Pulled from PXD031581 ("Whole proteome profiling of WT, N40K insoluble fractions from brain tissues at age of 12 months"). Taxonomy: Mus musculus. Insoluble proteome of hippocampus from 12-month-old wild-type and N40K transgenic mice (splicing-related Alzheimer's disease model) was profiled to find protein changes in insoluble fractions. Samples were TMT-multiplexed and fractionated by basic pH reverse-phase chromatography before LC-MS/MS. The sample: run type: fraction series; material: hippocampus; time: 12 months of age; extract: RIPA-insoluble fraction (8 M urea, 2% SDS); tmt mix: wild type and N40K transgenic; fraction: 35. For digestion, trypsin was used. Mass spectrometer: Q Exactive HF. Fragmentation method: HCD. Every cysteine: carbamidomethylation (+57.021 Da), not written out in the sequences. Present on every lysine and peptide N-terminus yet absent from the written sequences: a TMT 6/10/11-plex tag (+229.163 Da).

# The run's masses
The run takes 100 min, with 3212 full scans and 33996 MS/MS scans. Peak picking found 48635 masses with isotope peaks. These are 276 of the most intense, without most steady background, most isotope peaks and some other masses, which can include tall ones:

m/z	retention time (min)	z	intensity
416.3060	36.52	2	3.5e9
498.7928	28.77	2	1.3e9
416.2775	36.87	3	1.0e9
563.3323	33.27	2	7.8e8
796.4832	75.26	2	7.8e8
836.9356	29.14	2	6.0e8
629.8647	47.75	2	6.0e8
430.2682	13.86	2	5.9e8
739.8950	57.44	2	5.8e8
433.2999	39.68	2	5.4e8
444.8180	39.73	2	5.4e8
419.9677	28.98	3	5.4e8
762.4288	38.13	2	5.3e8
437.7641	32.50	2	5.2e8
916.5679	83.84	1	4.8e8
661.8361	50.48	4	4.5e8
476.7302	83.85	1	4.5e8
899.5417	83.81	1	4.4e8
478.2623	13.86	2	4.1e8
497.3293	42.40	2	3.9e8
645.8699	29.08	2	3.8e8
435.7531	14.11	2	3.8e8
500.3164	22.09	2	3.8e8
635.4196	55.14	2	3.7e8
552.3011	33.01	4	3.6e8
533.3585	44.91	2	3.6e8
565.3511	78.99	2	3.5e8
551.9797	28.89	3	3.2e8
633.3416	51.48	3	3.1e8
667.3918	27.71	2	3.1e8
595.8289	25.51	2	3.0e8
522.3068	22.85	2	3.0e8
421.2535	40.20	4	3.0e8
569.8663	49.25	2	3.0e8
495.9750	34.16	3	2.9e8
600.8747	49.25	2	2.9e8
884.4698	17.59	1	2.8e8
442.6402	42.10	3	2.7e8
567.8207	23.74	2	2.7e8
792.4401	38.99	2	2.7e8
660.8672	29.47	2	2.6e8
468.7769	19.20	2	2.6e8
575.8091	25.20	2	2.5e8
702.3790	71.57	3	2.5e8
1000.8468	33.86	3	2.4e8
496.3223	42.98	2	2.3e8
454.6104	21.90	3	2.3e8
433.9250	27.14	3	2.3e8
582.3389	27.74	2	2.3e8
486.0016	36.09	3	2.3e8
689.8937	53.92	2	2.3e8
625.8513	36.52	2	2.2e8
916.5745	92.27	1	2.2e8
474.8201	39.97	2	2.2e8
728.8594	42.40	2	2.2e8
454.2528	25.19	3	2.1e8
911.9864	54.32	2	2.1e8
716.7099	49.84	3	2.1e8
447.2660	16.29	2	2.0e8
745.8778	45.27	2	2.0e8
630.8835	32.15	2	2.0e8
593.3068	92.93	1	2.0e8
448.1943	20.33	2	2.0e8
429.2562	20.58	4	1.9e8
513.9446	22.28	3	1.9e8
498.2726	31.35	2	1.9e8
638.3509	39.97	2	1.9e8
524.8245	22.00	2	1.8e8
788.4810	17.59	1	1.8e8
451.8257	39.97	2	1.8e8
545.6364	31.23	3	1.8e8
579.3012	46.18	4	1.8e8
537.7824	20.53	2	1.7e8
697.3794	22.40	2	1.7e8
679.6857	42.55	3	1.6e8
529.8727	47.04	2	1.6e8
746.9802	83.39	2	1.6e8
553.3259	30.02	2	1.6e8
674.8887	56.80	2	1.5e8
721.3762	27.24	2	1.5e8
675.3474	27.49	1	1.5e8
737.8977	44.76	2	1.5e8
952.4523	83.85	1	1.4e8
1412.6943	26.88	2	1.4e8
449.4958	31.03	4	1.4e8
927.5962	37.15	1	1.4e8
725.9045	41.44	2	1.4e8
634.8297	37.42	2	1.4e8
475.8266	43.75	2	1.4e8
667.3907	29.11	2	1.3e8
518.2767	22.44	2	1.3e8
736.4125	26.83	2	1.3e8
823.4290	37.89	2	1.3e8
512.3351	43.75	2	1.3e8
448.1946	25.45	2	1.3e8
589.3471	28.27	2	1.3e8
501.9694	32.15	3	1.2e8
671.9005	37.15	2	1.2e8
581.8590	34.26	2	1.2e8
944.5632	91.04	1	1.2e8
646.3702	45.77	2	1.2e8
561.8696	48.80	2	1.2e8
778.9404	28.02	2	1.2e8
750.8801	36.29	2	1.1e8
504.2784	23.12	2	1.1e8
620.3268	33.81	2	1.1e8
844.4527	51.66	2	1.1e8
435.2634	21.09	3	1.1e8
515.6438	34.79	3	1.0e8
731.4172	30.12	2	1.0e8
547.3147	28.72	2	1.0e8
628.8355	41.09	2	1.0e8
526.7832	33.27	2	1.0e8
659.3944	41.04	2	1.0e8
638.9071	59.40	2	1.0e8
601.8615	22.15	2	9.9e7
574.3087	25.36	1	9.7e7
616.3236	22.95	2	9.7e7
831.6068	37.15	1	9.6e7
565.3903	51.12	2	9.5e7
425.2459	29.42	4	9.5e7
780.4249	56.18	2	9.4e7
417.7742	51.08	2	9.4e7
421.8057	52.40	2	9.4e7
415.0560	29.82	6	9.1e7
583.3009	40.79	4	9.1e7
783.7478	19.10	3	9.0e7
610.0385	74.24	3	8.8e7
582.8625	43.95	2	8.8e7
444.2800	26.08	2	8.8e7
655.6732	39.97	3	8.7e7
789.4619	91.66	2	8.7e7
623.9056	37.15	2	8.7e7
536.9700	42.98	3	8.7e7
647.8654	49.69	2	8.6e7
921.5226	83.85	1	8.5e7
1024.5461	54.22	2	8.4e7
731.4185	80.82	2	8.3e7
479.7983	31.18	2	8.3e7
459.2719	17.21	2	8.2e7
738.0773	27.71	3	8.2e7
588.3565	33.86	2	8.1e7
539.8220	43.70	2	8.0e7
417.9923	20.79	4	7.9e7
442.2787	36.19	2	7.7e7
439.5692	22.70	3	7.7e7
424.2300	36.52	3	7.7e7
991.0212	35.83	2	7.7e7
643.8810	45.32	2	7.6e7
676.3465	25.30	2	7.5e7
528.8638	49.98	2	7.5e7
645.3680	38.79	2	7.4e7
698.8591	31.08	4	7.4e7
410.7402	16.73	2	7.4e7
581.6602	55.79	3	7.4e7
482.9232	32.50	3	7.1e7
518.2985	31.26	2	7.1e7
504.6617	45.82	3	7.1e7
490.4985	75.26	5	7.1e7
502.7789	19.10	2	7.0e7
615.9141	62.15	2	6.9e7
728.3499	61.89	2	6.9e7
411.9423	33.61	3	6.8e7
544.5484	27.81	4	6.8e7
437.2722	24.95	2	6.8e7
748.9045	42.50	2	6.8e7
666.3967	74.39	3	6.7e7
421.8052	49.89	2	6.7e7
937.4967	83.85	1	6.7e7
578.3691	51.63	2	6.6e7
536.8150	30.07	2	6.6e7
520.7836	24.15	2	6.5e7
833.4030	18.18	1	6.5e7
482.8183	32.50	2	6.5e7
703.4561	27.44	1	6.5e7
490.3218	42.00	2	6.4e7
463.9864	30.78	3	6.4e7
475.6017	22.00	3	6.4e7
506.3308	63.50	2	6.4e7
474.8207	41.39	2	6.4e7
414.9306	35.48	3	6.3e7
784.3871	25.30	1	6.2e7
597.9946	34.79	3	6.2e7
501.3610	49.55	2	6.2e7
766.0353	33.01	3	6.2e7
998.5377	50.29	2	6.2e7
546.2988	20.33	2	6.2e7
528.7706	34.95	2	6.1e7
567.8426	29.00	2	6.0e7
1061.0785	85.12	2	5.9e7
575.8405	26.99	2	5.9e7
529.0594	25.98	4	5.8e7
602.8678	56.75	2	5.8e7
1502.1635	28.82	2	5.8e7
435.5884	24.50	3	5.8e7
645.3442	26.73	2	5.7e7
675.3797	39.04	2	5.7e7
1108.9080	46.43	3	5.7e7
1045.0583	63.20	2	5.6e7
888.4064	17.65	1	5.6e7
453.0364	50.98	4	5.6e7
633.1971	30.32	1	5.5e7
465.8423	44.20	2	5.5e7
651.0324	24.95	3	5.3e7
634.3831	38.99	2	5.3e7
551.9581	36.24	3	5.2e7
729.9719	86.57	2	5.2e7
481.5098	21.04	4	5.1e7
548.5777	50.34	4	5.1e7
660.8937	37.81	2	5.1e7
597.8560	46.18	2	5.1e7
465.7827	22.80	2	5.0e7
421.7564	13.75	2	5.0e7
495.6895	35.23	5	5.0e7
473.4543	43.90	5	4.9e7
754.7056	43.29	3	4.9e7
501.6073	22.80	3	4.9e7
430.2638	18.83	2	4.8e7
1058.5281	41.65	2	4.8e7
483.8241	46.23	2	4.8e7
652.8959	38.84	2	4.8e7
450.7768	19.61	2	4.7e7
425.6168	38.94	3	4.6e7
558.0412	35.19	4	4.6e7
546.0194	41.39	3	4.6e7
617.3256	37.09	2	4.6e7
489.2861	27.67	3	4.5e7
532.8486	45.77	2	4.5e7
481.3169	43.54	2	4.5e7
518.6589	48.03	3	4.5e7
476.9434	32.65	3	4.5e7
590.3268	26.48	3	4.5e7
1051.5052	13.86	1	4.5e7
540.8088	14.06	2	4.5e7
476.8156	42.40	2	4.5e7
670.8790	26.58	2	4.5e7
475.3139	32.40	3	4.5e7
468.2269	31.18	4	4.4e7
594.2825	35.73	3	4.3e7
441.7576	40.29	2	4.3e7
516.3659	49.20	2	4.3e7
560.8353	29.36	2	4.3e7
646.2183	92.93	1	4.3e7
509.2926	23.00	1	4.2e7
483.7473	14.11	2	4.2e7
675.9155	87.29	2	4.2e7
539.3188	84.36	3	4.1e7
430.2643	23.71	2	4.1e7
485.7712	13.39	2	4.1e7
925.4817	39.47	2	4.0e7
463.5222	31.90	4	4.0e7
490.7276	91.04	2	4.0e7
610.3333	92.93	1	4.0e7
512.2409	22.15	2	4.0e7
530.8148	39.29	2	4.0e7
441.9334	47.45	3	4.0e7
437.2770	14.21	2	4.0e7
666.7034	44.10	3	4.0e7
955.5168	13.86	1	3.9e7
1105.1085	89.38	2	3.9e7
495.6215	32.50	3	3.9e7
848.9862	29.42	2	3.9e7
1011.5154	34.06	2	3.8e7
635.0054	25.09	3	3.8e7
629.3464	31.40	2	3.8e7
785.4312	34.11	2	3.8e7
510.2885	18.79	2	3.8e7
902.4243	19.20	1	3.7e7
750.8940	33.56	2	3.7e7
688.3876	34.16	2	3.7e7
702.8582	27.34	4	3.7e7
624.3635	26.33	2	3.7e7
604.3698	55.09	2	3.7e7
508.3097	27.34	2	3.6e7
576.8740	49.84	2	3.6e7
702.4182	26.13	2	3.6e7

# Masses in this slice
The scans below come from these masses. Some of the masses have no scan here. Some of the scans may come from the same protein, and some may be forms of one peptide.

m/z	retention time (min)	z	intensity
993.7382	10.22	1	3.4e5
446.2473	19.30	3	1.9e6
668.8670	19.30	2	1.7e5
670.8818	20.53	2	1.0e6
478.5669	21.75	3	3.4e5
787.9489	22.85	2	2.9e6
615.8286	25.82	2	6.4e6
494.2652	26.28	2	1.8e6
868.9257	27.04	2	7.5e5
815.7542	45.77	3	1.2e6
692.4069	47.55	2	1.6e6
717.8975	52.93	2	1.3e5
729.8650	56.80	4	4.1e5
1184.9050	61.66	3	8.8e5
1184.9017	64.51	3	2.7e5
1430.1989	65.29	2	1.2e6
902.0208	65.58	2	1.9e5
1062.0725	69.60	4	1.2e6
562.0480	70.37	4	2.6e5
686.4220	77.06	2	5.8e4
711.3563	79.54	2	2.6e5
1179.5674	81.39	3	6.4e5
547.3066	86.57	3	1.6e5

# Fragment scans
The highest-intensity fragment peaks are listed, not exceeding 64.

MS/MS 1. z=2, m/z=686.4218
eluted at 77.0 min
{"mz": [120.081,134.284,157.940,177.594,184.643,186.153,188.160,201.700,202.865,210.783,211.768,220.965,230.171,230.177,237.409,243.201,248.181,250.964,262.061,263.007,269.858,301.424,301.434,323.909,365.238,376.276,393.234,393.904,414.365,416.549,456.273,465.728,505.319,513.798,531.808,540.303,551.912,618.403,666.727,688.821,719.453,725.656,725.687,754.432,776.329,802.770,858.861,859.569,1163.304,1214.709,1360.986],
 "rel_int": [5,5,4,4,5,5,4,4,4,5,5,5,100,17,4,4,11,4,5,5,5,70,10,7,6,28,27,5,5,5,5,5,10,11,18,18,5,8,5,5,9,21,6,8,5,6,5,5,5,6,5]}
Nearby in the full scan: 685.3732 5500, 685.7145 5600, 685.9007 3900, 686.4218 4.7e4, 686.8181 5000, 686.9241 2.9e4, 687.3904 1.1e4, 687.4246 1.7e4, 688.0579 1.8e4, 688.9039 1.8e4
Peptide: YFLTIEK (confidence 0.99)
From: Fibroblast growth factor 10 (Fgf10, O35565)
Peak annotations:
120.081: immonium F
230.171: tag ion
365.238: a1
376.276: y1
393.234: b1
505.319: y2
540.303: b2
618.403: y3
719.453: y4
754.432: b4

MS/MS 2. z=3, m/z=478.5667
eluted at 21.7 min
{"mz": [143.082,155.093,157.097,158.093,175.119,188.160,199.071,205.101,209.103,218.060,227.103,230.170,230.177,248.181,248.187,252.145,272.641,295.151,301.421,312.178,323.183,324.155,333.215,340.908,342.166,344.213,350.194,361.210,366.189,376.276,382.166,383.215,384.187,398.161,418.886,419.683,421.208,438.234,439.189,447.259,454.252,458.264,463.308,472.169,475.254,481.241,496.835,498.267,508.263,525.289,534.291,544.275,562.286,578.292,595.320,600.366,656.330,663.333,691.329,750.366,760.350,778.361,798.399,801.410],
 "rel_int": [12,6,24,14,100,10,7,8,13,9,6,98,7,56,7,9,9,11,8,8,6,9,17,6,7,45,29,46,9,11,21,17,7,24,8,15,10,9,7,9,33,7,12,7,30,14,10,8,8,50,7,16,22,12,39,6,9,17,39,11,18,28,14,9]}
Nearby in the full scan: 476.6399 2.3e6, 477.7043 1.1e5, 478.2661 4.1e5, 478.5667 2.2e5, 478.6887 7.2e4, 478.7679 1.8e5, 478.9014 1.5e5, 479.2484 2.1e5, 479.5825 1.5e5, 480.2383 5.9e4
Peptide: NMSESMAAAHR (confidence 0.99)
From: NEDD4 family-interacting protein 2 (Ndfip2, Q91ZP6)
Peak annotations:
143.082: internal AA
158.093: y1-NH3
175.119: y1
209.103: internal AH
230.170: tag ion
295.151: y2-NH3
312.178: y2
344.213: b1
366.189: y3-NH3
383.215: y3
447.259: a2
454.252: y4
475.254: b2
508.263: y5-NH3
525.289: y5
534.291: a3
544.275: b3-H2O
562.286: b3
656.330: y6
663.333: a4
691.329: b4
750.366: a5
760.350: b5-H2O
778.361: b5

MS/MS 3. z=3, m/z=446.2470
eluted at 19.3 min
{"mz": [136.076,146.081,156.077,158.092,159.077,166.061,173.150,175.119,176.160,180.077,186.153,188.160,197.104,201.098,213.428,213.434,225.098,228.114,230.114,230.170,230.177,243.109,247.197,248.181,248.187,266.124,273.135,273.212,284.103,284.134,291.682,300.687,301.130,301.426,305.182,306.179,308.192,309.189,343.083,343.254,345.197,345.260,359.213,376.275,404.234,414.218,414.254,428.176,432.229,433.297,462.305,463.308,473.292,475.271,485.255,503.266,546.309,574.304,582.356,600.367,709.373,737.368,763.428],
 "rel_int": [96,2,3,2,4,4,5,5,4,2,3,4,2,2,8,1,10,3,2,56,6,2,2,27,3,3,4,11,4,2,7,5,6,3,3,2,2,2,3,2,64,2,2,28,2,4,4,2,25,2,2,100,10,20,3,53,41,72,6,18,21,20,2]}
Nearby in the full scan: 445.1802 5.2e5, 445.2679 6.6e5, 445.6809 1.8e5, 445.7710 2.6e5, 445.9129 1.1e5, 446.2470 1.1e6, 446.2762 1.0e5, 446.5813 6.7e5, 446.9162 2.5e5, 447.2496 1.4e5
Peptide: N(deam)SAAYHSK (confidence 0.99)
From: BAR/IMD domain-containing adapter protein 2 (Baiap2, Q8BKX1)
Peak annotations:
136.076: immonium Y
159.077: internal SA
197.104: internal HS-CO
225.098: internal HS
230.114: internal SAA
230.170: tag ion
273.135: internal YH-CO
291.682: y3-H2O(2+)
300.687: y3(2+)
301.130: internal YH
345.197: b1
376.275: y1
404.234: a2
414.218: b2-H2O
432.229: b2
463.308: y2
475.271: a3
485.255: b3-H2O
503.266: b3
546.309: a4
574.304: b4
582.356: y3-H2O
600.367: y3
709.373: a5
737.368: b5
763.428: y4

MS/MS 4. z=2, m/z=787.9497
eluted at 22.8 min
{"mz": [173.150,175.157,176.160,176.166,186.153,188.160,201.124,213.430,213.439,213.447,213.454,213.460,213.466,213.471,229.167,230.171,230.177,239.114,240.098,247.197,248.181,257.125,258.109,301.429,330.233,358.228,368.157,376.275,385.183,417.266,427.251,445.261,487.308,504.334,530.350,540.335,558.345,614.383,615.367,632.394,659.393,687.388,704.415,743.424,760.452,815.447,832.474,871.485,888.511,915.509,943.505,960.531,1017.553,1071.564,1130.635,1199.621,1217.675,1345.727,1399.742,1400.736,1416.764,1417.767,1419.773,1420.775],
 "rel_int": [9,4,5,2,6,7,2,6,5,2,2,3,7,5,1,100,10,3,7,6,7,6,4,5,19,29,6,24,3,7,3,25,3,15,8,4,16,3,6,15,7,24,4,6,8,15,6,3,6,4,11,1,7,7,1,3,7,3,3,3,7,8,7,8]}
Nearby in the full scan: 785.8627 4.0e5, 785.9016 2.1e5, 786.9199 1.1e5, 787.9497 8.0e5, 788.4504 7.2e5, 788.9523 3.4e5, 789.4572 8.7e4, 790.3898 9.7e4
Peptide: QSLEQQQQK (confidence 0.99)
From: WD repeat-containing protein 46 (Wdr46, Q9Z0H1)
Peak annotations:
201.124: internal SL
230.171: tag ion
240.098: internal EQ-H2O
257.125: internal QQ
258.109: internal EQ
330.233: a1
358.228: b1
376.275: y1
385.183: internal QQQ
417.266: a2
427.251: b2-H2O
445.261: b2
487.308: y2-NH3
504.334: y2
530.350: a3
540.335: b3-H2O
558.345: b3
614.383: y3-H2O
615.367: y3-NH3
632.394: y3
659.393: a4
687.388: b4
743.424: y4-NH3
760.452: y4
815.447: b5
871.485: y5-NH3
888.511: y5
915.509: a6
943.505: b6
1017.553: y6
1071.564: b7
1130.635: y7
1199.621: b8
1217.675: y8

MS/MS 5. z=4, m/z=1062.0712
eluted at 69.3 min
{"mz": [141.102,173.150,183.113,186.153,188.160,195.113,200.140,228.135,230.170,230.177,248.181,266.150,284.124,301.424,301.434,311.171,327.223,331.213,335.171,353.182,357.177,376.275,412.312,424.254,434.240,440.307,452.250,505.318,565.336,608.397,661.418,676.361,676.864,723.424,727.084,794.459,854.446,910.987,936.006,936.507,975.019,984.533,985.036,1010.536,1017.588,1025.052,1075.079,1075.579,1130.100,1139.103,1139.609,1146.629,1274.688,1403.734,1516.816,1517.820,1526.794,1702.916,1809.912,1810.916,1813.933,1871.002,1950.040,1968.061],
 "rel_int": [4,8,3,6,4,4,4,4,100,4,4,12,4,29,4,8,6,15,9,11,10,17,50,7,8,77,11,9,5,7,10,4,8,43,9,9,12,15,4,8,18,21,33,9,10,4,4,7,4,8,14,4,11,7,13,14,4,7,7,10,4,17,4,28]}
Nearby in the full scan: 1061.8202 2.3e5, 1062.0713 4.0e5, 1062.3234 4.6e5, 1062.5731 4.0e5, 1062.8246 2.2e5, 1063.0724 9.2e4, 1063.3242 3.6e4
Peptide: no reliable match

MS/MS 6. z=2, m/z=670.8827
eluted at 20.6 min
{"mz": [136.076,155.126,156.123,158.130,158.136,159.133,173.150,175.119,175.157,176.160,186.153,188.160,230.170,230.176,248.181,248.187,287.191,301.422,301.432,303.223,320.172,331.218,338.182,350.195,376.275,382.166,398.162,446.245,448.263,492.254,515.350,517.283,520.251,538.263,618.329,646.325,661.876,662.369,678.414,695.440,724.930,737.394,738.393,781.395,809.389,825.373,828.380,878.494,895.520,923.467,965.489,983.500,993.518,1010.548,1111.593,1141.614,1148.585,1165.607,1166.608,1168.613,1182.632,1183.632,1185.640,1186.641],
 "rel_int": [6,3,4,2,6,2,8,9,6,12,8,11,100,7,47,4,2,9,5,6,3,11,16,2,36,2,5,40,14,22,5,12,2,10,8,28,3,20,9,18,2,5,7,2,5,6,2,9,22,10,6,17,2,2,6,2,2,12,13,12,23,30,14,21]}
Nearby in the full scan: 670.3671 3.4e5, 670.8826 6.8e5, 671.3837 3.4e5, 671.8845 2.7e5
Peptide: TDAEYRK (confidence 0.99)
From: Cytoplasmic FMR1-interacting protein 1 (Cyfip1, Q7TMB8)
Peak annotations:
136.076: immonium Y
230.170: tag ion
303.223: a1
331.218: b1
376.275: y1
446.245: b2
448.263: y5(2+)
515.350: y2-NH3
517.283: b3
520.251: internal AEYR
618.329: a4
646.325: b4
661.876: prec-H2O(2+)
662.369: prec-NH3(2+)
678.414: y3-NH3
695.440: y3
781.395: a5
809.389: b5
878.494: y5-NH3
895.520: y5
965.489: b6
993.518: y6-NH3
1010.548: y6

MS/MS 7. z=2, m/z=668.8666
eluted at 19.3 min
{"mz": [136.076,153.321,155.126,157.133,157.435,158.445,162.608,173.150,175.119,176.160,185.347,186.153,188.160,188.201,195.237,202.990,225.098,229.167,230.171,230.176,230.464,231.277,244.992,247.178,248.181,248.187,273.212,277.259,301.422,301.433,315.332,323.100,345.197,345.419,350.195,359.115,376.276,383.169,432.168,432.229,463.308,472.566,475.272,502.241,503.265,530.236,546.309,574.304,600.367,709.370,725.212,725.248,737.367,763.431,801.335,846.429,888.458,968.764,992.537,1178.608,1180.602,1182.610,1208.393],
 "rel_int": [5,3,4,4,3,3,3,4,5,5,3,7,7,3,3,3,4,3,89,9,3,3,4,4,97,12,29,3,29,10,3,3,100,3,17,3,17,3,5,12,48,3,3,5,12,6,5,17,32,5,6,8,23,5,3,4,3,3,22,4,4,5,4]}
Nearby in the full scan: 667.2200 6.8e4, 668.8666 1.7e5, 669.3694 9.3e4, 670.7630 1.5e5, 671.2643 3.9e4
The same neutral mass as scan 3, at another charge and at about the same time. Shared peaks include scan 3's b2, b3, b4, b5, y1, y2, y3 and y4.
Peptide: N(deam)SAAYHSK (confidence 0.99)
From: BAR/IMD domain-containing adapter protein 2 (Baiap2, Q8BKX1)
Peak annotations:
136.076: immonium Y
230.171: tag ion
345.197: b1
376.276: y1
432.229: b2
463.308: y2
475.272: a3
503.265: b3
546.309: a4
574.304: b4
600.367: y3
709.370: a5
737.367: b5
763.431: y4
992.537: y7

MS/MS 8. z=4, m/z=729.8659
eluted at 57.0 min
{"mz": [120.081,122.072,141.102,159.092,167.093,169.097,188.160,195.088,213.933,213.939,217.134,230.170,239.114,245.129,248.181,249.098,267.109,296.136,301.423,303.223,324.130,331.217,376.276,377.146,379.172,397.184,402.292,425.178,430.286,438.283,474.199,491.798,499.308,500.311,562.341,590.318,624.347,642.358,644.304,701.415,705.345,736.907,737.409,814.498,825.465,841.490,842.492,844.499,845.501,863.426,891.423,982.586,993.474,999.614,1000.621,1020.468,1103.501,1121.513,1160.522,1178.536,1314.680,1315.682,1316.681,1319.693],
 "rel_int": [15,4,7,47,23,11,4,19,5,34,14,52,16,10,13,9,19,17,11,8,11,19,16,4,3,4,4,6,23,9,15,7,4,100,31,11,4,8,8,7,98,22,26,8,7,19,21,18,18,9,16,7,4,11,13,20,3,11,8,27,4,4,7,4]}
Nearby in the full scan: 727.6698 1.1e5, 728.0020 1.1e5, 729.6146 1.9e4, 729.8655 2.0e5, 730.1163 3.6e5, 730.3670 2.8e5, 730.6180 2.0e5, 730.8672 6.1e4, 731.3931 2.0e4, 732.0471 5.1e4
Peptide: TVCDWETGHEPFNDPALRGEK (confidence 0.99)
From: Cytoplasmic FMR1-interacting protein 1 (Cyfip1, Q7TMB8)
Peak annotations:
120.081: immonium F
141.102: internal PA-CO
159.092: immonium W
167.093: internal GH-CO
169.097: internal PA
195.088: internal GH
217.134: internal PF-CO
230.170: tag ion
239.114: internal HE-CO
245.129: internal PF
249.098: internal HE-H2O
267.109: internal HE
296.136: internal TGH
303.223: a1
324.130: internal GHE
331.217: b1
376.276: y1
377.146: internal FND
402.292: a2
425.178: internal ETGH
430.286: b2
438.283: internal PALR
474.199: internal WETG
491.798: y7-NH3(2+)
500.311: y7(2+)
562.341: y3
590.318: b3
624.347: internal PALRGE
701.415: y4-NH3
705.345: b4
736.907: y11(2+)
737.409: y11(2+)+i
814.498: y5-NH3
863.426: a5
891.423: b5
982.586: y7-NH3
999.614: y7
1000.621: y7+i
1020.468: b6
1103.501: b7-H2O
1121.513: b7
1160.522: b8-H2O
1178.536: b8

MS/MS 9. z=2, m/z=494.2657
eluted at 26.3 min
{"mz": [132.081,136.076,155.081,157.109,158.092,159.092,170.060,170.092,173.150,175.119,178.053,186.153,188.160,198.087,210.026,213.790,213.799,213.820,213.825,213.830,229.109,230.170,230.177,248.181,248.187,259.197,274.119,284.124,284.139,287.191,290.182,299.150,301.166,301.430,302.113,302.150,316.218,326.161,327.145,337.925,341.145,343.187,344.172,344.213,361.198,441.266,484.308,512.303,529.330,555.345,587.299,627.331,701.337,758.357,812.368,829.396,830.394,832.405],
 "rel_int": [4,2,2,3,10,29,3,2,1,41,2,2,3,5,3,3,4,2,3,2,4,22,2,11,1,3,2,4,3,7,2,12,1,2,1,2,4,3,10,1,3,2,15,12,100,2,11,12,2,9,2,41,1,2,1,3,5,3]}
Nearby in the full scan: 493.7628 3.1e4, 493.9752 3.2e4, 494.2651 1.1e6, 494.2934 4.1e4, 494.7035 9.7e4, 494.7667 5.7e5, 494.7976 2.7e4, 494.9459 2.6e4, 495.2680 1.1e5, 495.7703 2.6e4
Peptide: GGPADWR (confidence 0.99)
From: Mpv17-like protein (Mpv17l, Q99MS3)
Peak annotations:
155.081: internal GP
157.109: y1-H2O
158.092: y1-NH3
159.092: immonium W
175.119: y1
230.170: tag ion
259.197: a1
274.119: internal DW-CO
284.124: internal PAD
287.191: b1
302.113: internal DW
316.218: a2
341.145: internal GPAD
343.187: y2-H2O
344.172: y2-NH3
344.213: b2
361.198: y2
441.266: b3
484.308: a4
512.303: b4
627.331: b5
701.337: y6

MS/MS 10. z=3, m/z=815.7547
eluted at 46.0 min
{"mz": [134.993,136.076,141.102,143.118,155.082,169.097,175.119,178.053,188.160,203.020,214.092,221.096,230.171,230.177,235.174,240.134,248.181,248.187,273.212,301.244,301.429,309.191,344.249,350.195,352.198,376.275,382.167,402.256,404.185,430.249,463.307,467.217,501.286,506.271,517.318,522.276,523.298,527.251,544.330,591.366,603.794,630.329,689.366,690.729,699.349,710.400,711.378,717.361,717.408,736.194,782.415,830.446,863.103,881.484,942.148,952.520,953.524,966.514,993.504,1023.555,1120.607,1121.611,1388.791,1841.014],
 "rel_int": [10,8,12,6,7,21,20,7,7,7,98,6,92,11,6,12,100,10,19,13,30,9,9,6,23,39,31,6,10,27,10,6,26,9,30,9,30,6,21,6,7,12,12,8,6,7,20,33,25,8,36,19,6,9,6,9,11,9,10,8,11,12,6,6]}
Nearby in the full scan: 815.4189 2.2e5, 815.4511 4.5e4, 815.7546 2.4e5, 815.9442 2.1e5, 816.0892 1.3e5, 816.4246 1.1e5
Peptide: RYWEEETTPAAVATSPGPPR selected as M+1 (confidence 0.90)
From: WD repeat-containing protein 46 (Wdr46, Q9Z0H1)
Peak annotations:
136.076: immonium Y
175.119: y1
230.171: tag ion
240.134: internal PAA
352.198: y3-NH3
506.271: y5-NH3
523.298: y5
711.378: y7
717.408: b3-H2O
782.415: y8
881.484: y9
952.520: y10
953.524: y10+i
993.504: b5
1023.555: y11
1120.607: y12
1121.611: y12+i

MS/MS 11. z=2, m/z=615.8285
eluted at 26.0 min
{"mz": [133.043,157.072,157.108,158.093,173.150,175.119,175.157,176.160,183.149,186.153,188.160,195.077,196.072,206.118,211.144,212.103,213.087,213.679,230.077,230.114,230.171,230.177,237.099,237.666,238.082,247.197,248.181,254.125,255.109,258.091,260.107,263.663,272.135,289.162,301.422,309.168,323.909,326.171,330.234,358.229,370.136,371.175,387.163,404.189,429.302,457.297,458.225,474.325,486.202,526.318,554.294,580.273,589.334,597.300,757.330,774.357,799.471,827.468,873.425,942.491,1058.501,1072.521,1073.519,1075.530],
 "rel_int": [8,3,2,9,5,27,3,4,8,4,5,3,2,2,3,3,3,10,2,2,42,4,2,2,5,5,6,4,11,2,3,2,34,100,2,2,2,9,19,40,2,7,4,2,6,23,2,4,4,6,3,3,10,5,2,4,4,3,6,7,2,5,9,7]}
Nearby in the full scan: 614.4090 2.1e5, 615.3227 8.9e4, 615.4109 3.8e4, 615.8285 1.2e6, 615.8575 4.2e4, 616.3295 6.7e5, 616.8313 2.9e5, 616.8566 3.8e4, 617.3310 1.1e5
Peptide: QVCPLDNR (confidence 0.99)
From: E3 ubiquitin-protein ligase RBX1 (Rbx1, P62878)
Peak annotations:
133.043: immonium C(cam)
157.108: y1-H2O
158.093: y1-NH3
175.119: y1
183.149: internal PL-CO
211.144: internal PL
230.077: internal DN
230.171: tag ion
258.091: internal CP
260.107: internal VC
272.135: y2-NH3
289.162: y2
326.171: internal PLD
330.234: a1
358.229: b1
371.175: internal CPL
387.163: y3-NH3
404.189: y3
429.302: a2
457.297: b2
486.202: internal CPLD
589.334: a3
597.300: y5-NH3
757.330: y6-NH3
774.357: y6
799.471: a5
827.468: b5
873.425: y7
942.491: b6

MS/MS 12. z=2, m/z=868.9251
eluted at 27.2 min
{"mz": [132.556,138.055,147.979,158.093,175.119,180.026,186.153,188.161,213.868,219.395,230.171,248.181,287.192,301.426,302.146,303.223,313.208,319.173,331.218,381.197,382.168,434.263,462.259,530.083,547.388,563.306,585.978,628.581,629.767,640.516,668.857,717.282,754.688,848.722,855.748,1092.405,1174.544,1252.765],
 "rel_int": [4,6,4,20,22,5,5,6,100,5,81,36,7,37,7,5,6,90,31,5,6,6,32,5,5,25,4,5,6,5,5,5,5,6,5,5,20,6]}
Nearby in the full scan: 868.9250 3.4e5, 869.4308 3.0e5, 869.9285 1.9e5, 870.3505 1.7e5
Peptide: TMTPAGGSGGGLSDSGR (confidence 0.90)
From: Leucine zipper putative tumor suppressor 3 (Lzts3, A2AHG0)
Peak annotations:
158.093: y1-NH3
175.119: y1
230.171: tag ion
302.146: y3-NH3
303.223: a1
319.173: y3
331.218: b1
434.263: a2
462.259: b2
563.306: b3
1174.544: y14

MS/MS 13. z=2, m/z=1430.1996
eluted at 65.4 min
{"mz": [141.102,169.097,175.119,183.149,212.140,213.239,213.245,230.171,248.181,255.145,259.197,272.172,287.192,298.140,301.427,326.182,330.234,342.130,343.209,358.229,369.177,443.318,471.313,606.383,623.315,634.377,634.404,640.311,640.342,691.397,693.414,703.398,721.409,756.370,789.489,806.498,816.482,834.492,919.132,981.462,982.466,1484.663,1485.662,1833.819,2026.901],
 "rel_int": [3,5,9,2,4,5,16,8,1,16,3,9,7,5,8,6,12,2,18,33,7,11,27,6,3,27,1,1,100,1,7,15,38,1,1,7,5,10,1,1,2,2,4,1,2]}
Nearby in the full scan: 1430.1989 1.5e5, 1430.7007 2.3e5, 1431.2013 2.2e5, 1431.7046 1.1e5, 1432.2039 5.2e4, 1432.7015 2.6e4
Peptide: GAIYSIPISEDGGGGSSTPEDPAEAPR (confidence 0.90)
From: Brevican core protein (Bcan, Q61361)
Peak annotations:
141.102: internal PA-CO
169.097: internal PA
175.119: y1
230.171: tag ion
255.145: y2-NH3
259.197: a1
272.172: y2
287.192: b1
298.140: internal PAE
326.182: y3-NH3
330.234: a2
342.130: internal PED
343.209: y3
358.229: b2
369.177: internal PAEA
443.318: a3
471.313: b3
606.383: a4
623.315: y6-NH3
634.377: b4
640.342: y6
693.414: a5
703.398: b5-H2O
721.409: b5
806.498: a6
816.482: b6-H2O
834.492: b6
981.462: y9
1484.663: y16

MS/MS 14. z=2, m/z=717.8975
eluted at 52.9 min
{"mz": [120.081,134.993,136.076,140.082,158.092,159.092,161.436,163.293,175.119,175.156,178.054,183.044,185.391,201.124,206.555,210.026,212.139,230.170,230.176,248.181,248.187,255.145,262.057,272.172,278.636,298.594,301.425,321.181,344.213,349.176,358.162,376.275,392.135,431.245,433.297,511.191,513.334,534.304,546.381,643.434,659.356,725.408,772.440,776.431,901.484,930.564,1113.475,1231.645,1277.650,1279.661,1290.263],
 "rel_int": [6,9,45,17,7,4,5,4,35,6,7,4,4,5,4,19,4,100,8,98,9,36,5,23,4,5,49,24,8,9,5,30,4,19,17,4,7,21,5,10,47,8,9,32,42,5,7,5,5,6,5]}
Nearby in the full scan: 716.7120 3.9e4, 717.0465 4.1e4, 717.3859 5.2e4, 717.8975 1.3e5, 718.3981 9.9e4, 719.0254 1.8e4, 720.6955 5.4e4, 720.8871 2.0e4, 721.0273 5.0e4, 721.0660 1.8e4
Peptide: NSIDLEYVPR (confidence 0.99)
From: Leucine-rich repeat and immunoglobulin-like domain-containing nogo receptor-interacting protein 2 (Lingo2, Q3URE9)
Peak annotations:
136.076: immonium Y
158.092: y1-NH3
175.119: y1
230.170: tag ion
255.145: y2-NH3
272.172: y2
344.213: b1
358.162: internal DLE
431.245: b2
534.304: y4
659.356: b4
772.440: b5
776.431: y6
901.484: b6

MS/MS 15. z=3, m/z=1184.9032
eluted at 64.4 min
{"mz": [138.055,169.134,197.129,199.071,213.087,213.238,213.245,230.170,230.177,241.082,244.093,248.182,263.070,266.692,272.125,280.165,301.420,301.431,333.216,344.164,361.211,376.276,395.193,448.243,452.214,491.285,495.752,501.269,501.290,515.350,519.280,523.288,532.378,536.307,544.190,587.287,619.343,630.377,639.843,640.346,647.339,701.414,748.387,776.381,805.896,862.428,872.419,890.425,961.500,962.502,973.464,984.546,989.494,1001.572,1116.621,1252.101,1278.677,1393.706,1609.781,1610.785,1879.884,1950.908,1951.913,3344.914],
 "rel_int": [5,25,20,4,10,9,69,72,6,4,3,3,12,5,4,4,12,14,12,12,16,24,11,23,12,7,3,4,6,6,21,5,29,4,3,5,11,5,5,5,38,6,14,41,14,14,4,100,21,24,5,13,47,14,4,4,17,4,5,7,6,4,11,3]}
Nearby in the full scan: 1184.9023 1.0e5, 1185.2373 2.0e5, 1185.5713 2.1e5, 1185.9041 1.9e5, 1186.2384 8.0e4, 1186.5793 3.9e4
Peptide: MSAQENVPVM(ox)N(deam)GVAGPDSEDYNPWADRK (confidence 0.35) / MSAQENVPVM(ox)NGVAGPDSEDYNPWADRK selected as M+1 (confidence 0.20) / other (confidence 0.45)
From: BAR/IMD domain-containing adapter protein 2 (Baiap2, Q8BKX1), if the peptide is right
Peak annotations under the best match:
169.134: internal VP-CO
197.129: internal VP
213.087: internal PD
230.170: tag ion
244.093: internal EN
263.070: internal M(ox)N(deam)
266.692: y2(2+)
272.125: internal N(deam)GV
333.216: a1
344.164: internal PVM(ox)
361.211: b1
376.276: y1
448.243: b2
491.285: a3
501.269: b3-H2O
501.290: y6(2+)
515.350: y2-NH3
519.280: b3
532.378: y2
544.190: internal PDSED
619.343: a4
630.377: y3-NH3
639.843: y8(2+)
640.346: y8(2+)+i
647.339: b4
701.414: y4-NH3
748.387: a5
776.381: b5
862.428: a6
872.419: b6-H2O
890.425: b6
961.500: a7
962.502: a7+i
984.546: y6-NH3
989.494: b7
1001.572: y6
1278.677: y8
1393.706: y9
1609.781: y11
1610.785: y11+i

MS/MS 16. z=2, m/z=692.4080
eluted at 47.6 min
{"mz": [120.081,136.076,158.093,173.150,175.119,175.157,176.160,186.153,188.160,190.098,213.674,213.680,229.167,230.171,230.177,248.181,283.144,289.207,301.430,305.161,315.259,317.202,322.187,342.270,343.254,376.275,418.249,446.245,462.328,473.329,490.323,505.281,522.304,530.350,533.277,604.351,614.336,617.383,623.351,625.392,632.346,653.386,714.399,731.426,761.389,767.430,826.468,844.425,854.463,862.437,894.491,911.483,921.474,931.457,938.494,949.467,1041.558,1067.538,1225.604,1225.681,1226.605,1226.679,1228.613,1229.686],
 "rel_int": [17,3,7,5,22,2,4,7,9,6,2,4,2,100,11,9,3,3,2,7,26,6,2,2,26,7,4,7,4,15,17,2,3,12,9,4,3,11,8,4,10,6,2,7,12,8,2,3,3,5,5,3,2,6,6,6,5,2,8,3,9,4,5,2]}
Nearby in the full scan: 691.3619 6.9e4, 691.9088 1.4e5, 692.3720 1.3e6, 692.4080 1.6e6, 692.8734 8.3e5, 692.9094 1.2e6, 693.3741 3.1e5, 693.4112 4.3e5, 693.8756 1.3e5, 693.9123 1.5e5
Peptide: IFYNSGPK (confidence 0.99)
From: Tudor domain-containing protein 3 (Tdrd3, Q91W18)
Peak annotations:
120.081: immonium F
136.076: immonium Y
230.171: tag ion
315.259: a1
343.254: b1
376.275: y1
462.328: a2
473.329: y2
490.323: b2
530.350: y3
617.383: y4
625.392: a3
653.386: b3
714.399: y5-NH3
731.426: y5
767.430: b4
826.468: a5
854.463: b5
894.491: y6
911.483: b6
1041.558: y7
Likely also present: SESVETSLFR (2+), giving y1 175.119, y2 322.187, b2 446.245, y4 522.304, b3 533.277, y5 623.351, b4 632.346, b5 761.389, b6 862.437, y8 938.494, b7 949.467, y9 1067.538

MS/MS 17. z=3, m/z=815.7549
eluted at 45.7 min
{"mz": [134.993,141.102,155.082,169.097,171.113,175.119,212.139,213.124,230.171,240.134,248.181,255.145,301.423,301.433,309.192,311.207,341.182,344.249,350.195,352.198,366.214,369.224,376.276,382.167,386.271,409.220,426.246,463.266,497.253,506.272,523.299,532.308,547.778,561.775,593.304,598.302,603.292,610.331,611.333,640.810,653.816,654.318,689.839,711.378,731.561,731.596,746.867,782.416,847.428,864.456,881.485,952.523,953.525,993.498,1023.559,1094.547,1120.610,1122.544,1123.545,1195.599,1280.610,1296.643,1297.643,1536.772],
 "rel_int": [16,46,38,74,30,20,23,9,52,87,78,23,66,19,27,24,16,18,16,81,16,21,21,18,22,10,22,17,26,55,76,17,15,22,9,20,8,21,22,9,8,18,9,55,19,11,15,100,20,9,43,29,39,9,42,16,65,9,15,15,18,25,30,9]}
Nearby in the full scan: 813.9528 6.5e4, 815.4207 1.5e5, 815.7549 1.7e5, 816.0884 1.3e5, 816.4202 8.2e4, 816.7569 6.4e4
Peptide: RYWEEETTPAAVATSPGPPR selected as M+1 (confidence 0.99)
From: WD repeat-containing protein 46 (Wdr46, Q9Z0H1)
Peak annotations:
141.102: internal PA-CO
155.082: internal PG
169.097: internal PA
171.113: internal AV
175.119: y1
230.171: tag ion
240.134: internal PAA
255.145: y2-NH3
341.182: internal TPAA
352.198: y3-NH3
369.224: y3
386.271: b1
409.220: y4-NH3
426.246: y4
497.253: b5(2+)
506.272: y5-NH3
523.299: y5
532.308: b2-NH3
561.775: b6(2+)
593.304: y6-NH3
603.292: b7-H2O(2+)
610.331: y6
611.333: y13(2+)
653.816: b8-H2O(2+)
654.318: b8-H2O(2+)+i
711.378: y7
746.867: b10(2+)
782.416: y8
847.428: b4-NH3
864.456: b4
881.485: y9
952.523: y10
953.525: y10+i
993.498: b5
1023.559: y11
1094.547: a6
1120.610: y12
1122.544: b6
1123.545: b6+i

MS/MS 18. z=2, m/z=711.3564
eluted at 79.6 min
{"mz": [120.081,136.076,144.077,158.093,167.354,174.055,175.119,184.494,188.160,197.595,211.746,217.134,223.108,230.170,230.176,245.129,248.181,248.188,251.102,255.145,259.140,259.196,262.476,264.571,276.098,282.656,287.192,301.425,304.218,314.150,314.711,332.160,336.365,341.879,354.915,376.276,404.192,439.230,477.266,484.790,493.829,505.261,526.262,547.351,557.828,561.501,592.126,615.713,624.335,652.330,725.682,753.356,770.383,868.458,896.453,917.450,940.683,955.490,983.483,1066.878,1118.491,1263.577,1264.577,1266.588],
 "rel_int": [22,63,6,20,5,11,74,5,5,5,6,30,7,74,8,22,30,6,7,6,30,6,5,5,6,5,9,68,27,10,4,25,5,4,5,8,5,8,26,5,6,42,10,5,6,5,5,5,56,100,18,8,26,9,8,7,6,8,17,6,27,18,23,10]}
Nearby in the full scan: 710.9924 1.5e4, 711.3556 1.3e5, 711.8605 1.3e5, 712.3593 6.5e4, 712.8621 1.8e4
Peptide: GW(diox)FPFSYTR (confidence 0.90)
From: BAR/IMD domain-containing adapter protein 2 (Baiap2, Q8BKX1)
Peak annotations:
120.081: immonium F
136.076: immonium Y
158.093: y1-NH3
175.119: y1
217.134: internal FP-CO
223.108: internal SY-CO
230.170: tag ion
245.129: internal FP
251.102: internal SY
259.140: y2-NH3
259.196: a1
287.192: b1
314.150: internal PFS-H2O
332.160: internal PFS
439.230: y3
477.266: a2
505.261: b2
526.262: y4
624.335: a3
652.330: b3
753.356: y6-NH3
770.383: y6
868.458: a5
896.453: b5
917.450: y7
955.490: a6
983.483: b6
1118.491: y8-NH3

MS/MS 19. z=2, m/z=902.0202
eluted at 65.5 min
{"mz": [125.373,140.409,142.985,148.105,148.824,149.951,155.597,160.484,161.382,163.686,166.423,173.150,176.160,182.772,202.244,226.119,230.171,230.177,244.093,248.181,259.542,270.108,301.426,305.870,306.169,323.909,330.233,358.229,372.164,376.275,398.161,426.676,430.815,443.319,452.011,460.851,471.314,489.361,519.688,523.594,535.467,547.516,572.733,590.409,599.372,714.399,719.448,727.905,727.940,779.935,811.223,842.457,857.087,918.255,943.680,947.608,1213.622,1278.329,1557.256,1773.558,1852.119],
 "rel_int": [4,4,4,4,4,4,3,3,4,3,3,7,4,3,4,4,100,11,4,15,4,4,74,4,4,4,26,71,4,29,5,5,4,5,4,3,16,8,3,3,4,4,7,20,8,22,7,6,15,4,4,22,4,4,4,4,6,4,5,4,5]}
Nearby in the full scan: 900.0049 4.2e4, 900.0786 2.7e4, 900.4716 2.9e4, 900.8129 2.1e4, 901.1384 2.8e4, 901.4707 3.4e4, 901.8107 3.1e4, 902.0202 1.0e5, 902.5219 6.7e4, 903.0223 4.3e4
Peptide: QIQN(deam)QLEETLK (confidence 0.98)
From: BAR/IMD domain-containing adapter protein 2 (Baiap2, Q8BKX1)
Peak annotations:
230.171: tag ion
330.233: a1
358.229: b1
376.275: y1
443.319: a2
471.314: b2
489.361: y2
590.409: y3
599.372: b3
714.399: b4
719.448: y4
842.457: b5
1213.622: b8

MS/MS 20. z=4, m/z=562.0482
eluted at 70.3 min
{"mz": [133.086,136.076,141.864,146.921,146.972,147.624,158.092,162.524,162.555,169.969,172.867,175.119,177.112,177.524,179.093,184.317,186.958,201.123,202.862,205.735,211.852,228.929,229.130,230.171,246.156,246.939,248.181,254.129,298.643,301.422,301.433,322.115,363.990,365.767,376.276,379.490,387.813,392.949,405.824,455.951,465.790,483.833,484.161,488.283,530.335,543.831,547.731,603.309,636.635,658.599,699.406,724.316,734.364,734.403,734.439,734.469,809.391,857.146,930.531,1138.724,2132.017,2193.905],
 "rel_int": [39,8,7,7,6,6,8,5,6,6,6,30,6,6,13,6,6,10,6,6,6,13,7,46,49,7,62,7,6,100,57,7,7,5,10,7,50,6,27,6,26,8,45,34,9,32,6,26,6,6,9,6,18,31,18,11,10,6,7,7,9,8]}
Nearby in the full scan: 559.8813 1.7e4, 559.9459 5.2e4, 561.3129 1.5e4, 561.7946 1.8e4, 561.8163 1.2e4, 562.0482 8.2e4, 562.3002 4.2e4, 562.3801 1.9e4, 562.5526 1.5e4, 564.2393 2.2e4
Peptide: no confident match

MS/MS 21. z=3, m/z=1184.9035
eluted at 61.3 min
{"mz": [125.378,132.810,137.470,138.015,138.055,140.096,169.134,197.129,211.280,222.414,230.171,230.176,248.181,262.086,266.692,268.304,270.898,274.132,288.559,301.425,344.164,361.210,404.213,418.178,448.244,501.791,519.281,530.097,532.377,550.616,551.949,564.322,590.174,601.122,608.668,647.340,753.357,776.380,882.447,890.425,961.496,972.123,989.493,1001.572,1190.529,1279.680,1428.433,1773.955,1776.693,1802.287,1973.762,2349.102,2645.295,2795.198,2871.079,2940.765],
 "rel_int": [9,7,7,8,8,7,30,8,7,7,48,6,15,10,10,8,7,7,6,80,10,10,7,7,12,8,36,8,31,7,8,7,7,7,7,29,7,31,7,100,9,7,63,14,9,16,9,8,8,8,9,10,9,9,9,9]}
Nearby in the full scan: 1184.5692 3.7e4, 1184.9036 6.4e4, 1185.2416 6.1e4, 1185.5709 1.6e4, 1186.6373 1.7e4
Peptide: MSAQENVPVM(ox)NGVAGPDSEDYN(deam)PWADRK (confidence 0.50) / MSAQENVPVM(ox)N(deam)GVAGPDSEDYNPWADRK (confidence 0.15) / MSAQENVPVM(ox)NGVAGPDSEDYNPWADRK selected as M+1 (confidence 0.10) / other (confidence 0.25)
From: BAR/IMD domain-containing adapter protein 2 (Baiap2, Q8BKX1), if the peptide is right
Peak annotations under the best match:
169.134: internal VP-CO
197.129: internal VP
230.171: tag ion
262.086: internal M(ox)N
266.692: y2(2+)
344.164: internal PVM(ox)
361.210: b1
418.178: internal VM(ox)NG
448.244: b2
519.281: b3
532.377: y2
647.340: b4
776.380: b5
890.425: b6
961.496: a7
989.493: b7
1001.572: y6

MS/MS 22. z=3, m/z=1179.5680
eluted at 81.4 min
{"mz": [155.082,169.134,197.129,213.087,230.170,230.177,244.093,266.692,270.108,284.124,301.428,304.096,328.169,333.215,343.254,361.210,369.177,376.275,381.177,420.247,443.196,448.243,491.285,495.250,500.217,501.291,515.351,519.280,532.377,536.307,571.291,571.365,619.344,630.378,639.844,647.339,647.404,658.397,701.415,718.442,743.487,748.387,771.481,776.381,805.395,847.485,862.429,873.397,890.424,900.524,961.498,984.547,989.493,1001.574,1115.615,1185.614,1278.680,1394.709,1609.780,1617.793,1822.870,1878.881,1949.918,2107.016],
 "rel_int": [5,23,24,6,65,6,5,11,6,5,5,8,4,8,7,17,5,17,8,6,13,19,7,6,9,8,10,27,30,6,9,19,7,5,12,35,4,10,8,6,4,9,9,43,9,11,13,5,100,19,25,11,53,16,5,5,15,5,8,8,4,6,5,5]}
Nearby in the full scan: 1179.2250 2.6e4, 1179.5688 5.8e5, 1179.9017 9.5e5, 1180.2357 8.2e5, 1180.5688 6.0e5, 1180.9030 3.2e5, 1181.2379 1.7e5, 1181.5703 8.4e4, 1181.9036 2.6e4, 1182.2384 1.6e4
Peptide: MSAQENVPVMN(deam)GVAGPDSEDYNPWADRK (confidence 0.85) / other (confidence 0.15)
From: BAR/IMD domain-containing adapter protein 2 (Baiap2, Q8BKX1)
Peak annotations:
155.082: internal GP
169.134: internal VP-CO
197.129: internal VP
213.087: internal PD
230.170: tag ion
244.093: internal EN
266.692: y2(2+)
270.108: internal GPD
304.096: internal MN(deam)G
328.169: internal PVM
333.215: a1
361.210: b1
376.275: y1
420.247: a2
443.196: internal PVMN(deam)
448.243: b2
491.285: a3
500.217: internal PVMN(deam)G
501.291: y6(2+)
515.351: y2-NH3
519.280: b3
532.377: y2
619.344: a4
630.378: y3-NH3
639.844: y8(2+)
647.339: b4
647.404: y3
701.415: y4-NH3
718.442: y4
748.387: a5
776.381: b5
805.395: y11(2+)
862.429: a6
873.397: b6-NH3
890.424: b6
961.498: a7
984.547: y6-NH3
989.493: b7
1001.574: y6
1115.615: y7
1185.614: b9
1278.680: y8
1609.780: y11
1878.881: y14
1949.918: y15

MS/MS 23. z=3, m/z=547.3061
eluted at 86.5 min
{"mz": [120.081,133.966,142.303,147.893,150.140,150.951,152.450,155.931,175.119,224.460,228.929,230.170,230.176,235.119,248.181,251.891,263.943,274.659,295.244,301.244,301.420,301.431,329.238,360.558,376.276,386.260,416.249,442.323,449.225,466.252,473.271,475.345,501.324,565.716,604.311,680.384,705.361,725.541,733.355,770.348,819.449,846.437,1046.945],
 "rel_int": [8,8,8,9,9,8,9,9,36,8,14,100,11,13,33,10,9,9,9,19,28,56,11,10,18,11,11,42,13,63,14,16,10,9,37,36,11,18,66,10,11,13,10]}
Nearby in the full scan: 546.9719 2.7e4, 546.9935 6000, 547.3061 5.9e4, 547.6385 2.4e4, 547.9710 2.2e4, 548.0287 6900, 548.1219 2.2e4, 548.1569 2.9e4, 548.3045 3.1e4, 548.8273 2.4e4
Peptide: WGMELLTLPHGR selected as M+1 (confidence 0.99)
From: SH2 domain-containing protein 3C (Sh2d3c, Q9QZS8)
Peak annotations:
175.119: y1
230.170: tag ion
416.249: b1
449.225: y4-NH3
466.252: y4
473.271: b2
604.311: b3
680.384: y6
705.361: a4
733.355: b4
846.437: b5

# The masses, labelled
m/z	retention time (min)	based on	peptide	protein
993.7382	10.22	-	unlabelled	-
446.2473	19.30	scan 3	N(deam)SAAYHSK	Baiap2
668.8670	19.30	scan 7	N(deam)SAAYHSK	Baiap2
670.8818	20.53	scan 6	TDAEYRK	Cyfip1
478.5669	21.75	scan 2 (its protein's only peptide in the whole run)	NMSESMAAAHR	Ndfip2 (rests on one peptide)
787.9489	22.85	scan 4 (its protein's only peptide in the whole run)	QSLEQQQQK	Wdr46 (rests on one peptide)
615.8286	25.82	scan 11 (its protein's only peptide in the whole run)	QVCPLDNR	Rbx1 (rests on one peptide)
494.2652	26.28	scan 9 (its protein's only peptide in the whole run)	GGPADWR	Mpv17l (rests on one peptide)
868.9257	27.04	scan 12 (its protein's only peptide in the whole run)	TMTPAGGSGGGLSDSGR	Lzts3 (rests on one peptide)
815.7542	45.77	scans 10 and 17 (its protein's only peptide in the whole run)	RYWEEETTPAAVATSPGPPR selected as M+1	Wdr46 (rests on one peptide)
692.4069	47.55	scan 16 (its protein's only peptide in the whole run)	IFYNSGPK	Tdrd3 (rests on one peptide)
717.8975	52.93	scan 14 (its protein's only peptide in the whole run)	NSIDLEYVPR	Lingo2 (rests on one peptide)
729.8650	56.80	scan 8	TVCDWETGHEPFNDPALRGEK	Cyfip1
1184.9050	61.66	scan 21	MSAQENVPVM(ox)NGVAGPDSEDYN(deam)PWADRK (uncertain)	Baiap2, if the peptide is right
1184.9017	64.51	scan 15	MSAQENVPVM(ox)N(deam)GVAGPDSEDYNPWADRK (only a guess)	Baiap2, if the peptide is right
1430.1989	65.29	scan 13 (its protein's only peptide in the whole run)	GAIYSIPISEDGGGGSSTPEDPAEAPR	Bcan (rests on one peptide)
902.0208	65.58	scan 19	QIQN(deam)QLEETLK	Baiap2
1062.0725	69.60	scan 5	unlabelled	-
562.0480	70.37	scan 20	unlabelled	-
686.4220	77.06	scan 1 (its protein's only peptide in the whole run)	YFLTIEK	Fgf10 (rests on one peptide)
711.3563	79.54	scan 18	GW(diox)FPFSYTR	Baiap2
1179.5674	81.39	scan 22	MSAQENVPVMN(deam)GVAGPDSEDYNPWADRK	Baiap2
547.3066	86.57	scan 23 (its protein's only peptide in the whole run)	WGMELLTLPHGR selected as M+1	Sh2d3c (rests on one peptide)

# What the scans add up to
- Scans 3, 7, 18, 19 and 22: 4 peptides of BAR/IMD domain-containing adapter protein 2 (Baiap2, Q8BKX1). These scans cover residues 85-95, 207-214, 291-318 and 426-434 of its 535 residues. Scans 15 and 21 may belong here too.
- Scans 4, 10 and 17: 2 peptides of WD repeat-containing protein 46 (Wdr46, Q9Z0H1). These scans cover residues 27-46 and 582-590 of its 622 residues.
- Scans 6 and 8: 2 peptides of Cytoplasmic FMR1-interacting protein 1 (Cyfip1, Q7TMB8). These scans cover residues 383-389 and 517-537 of its 1253 residues.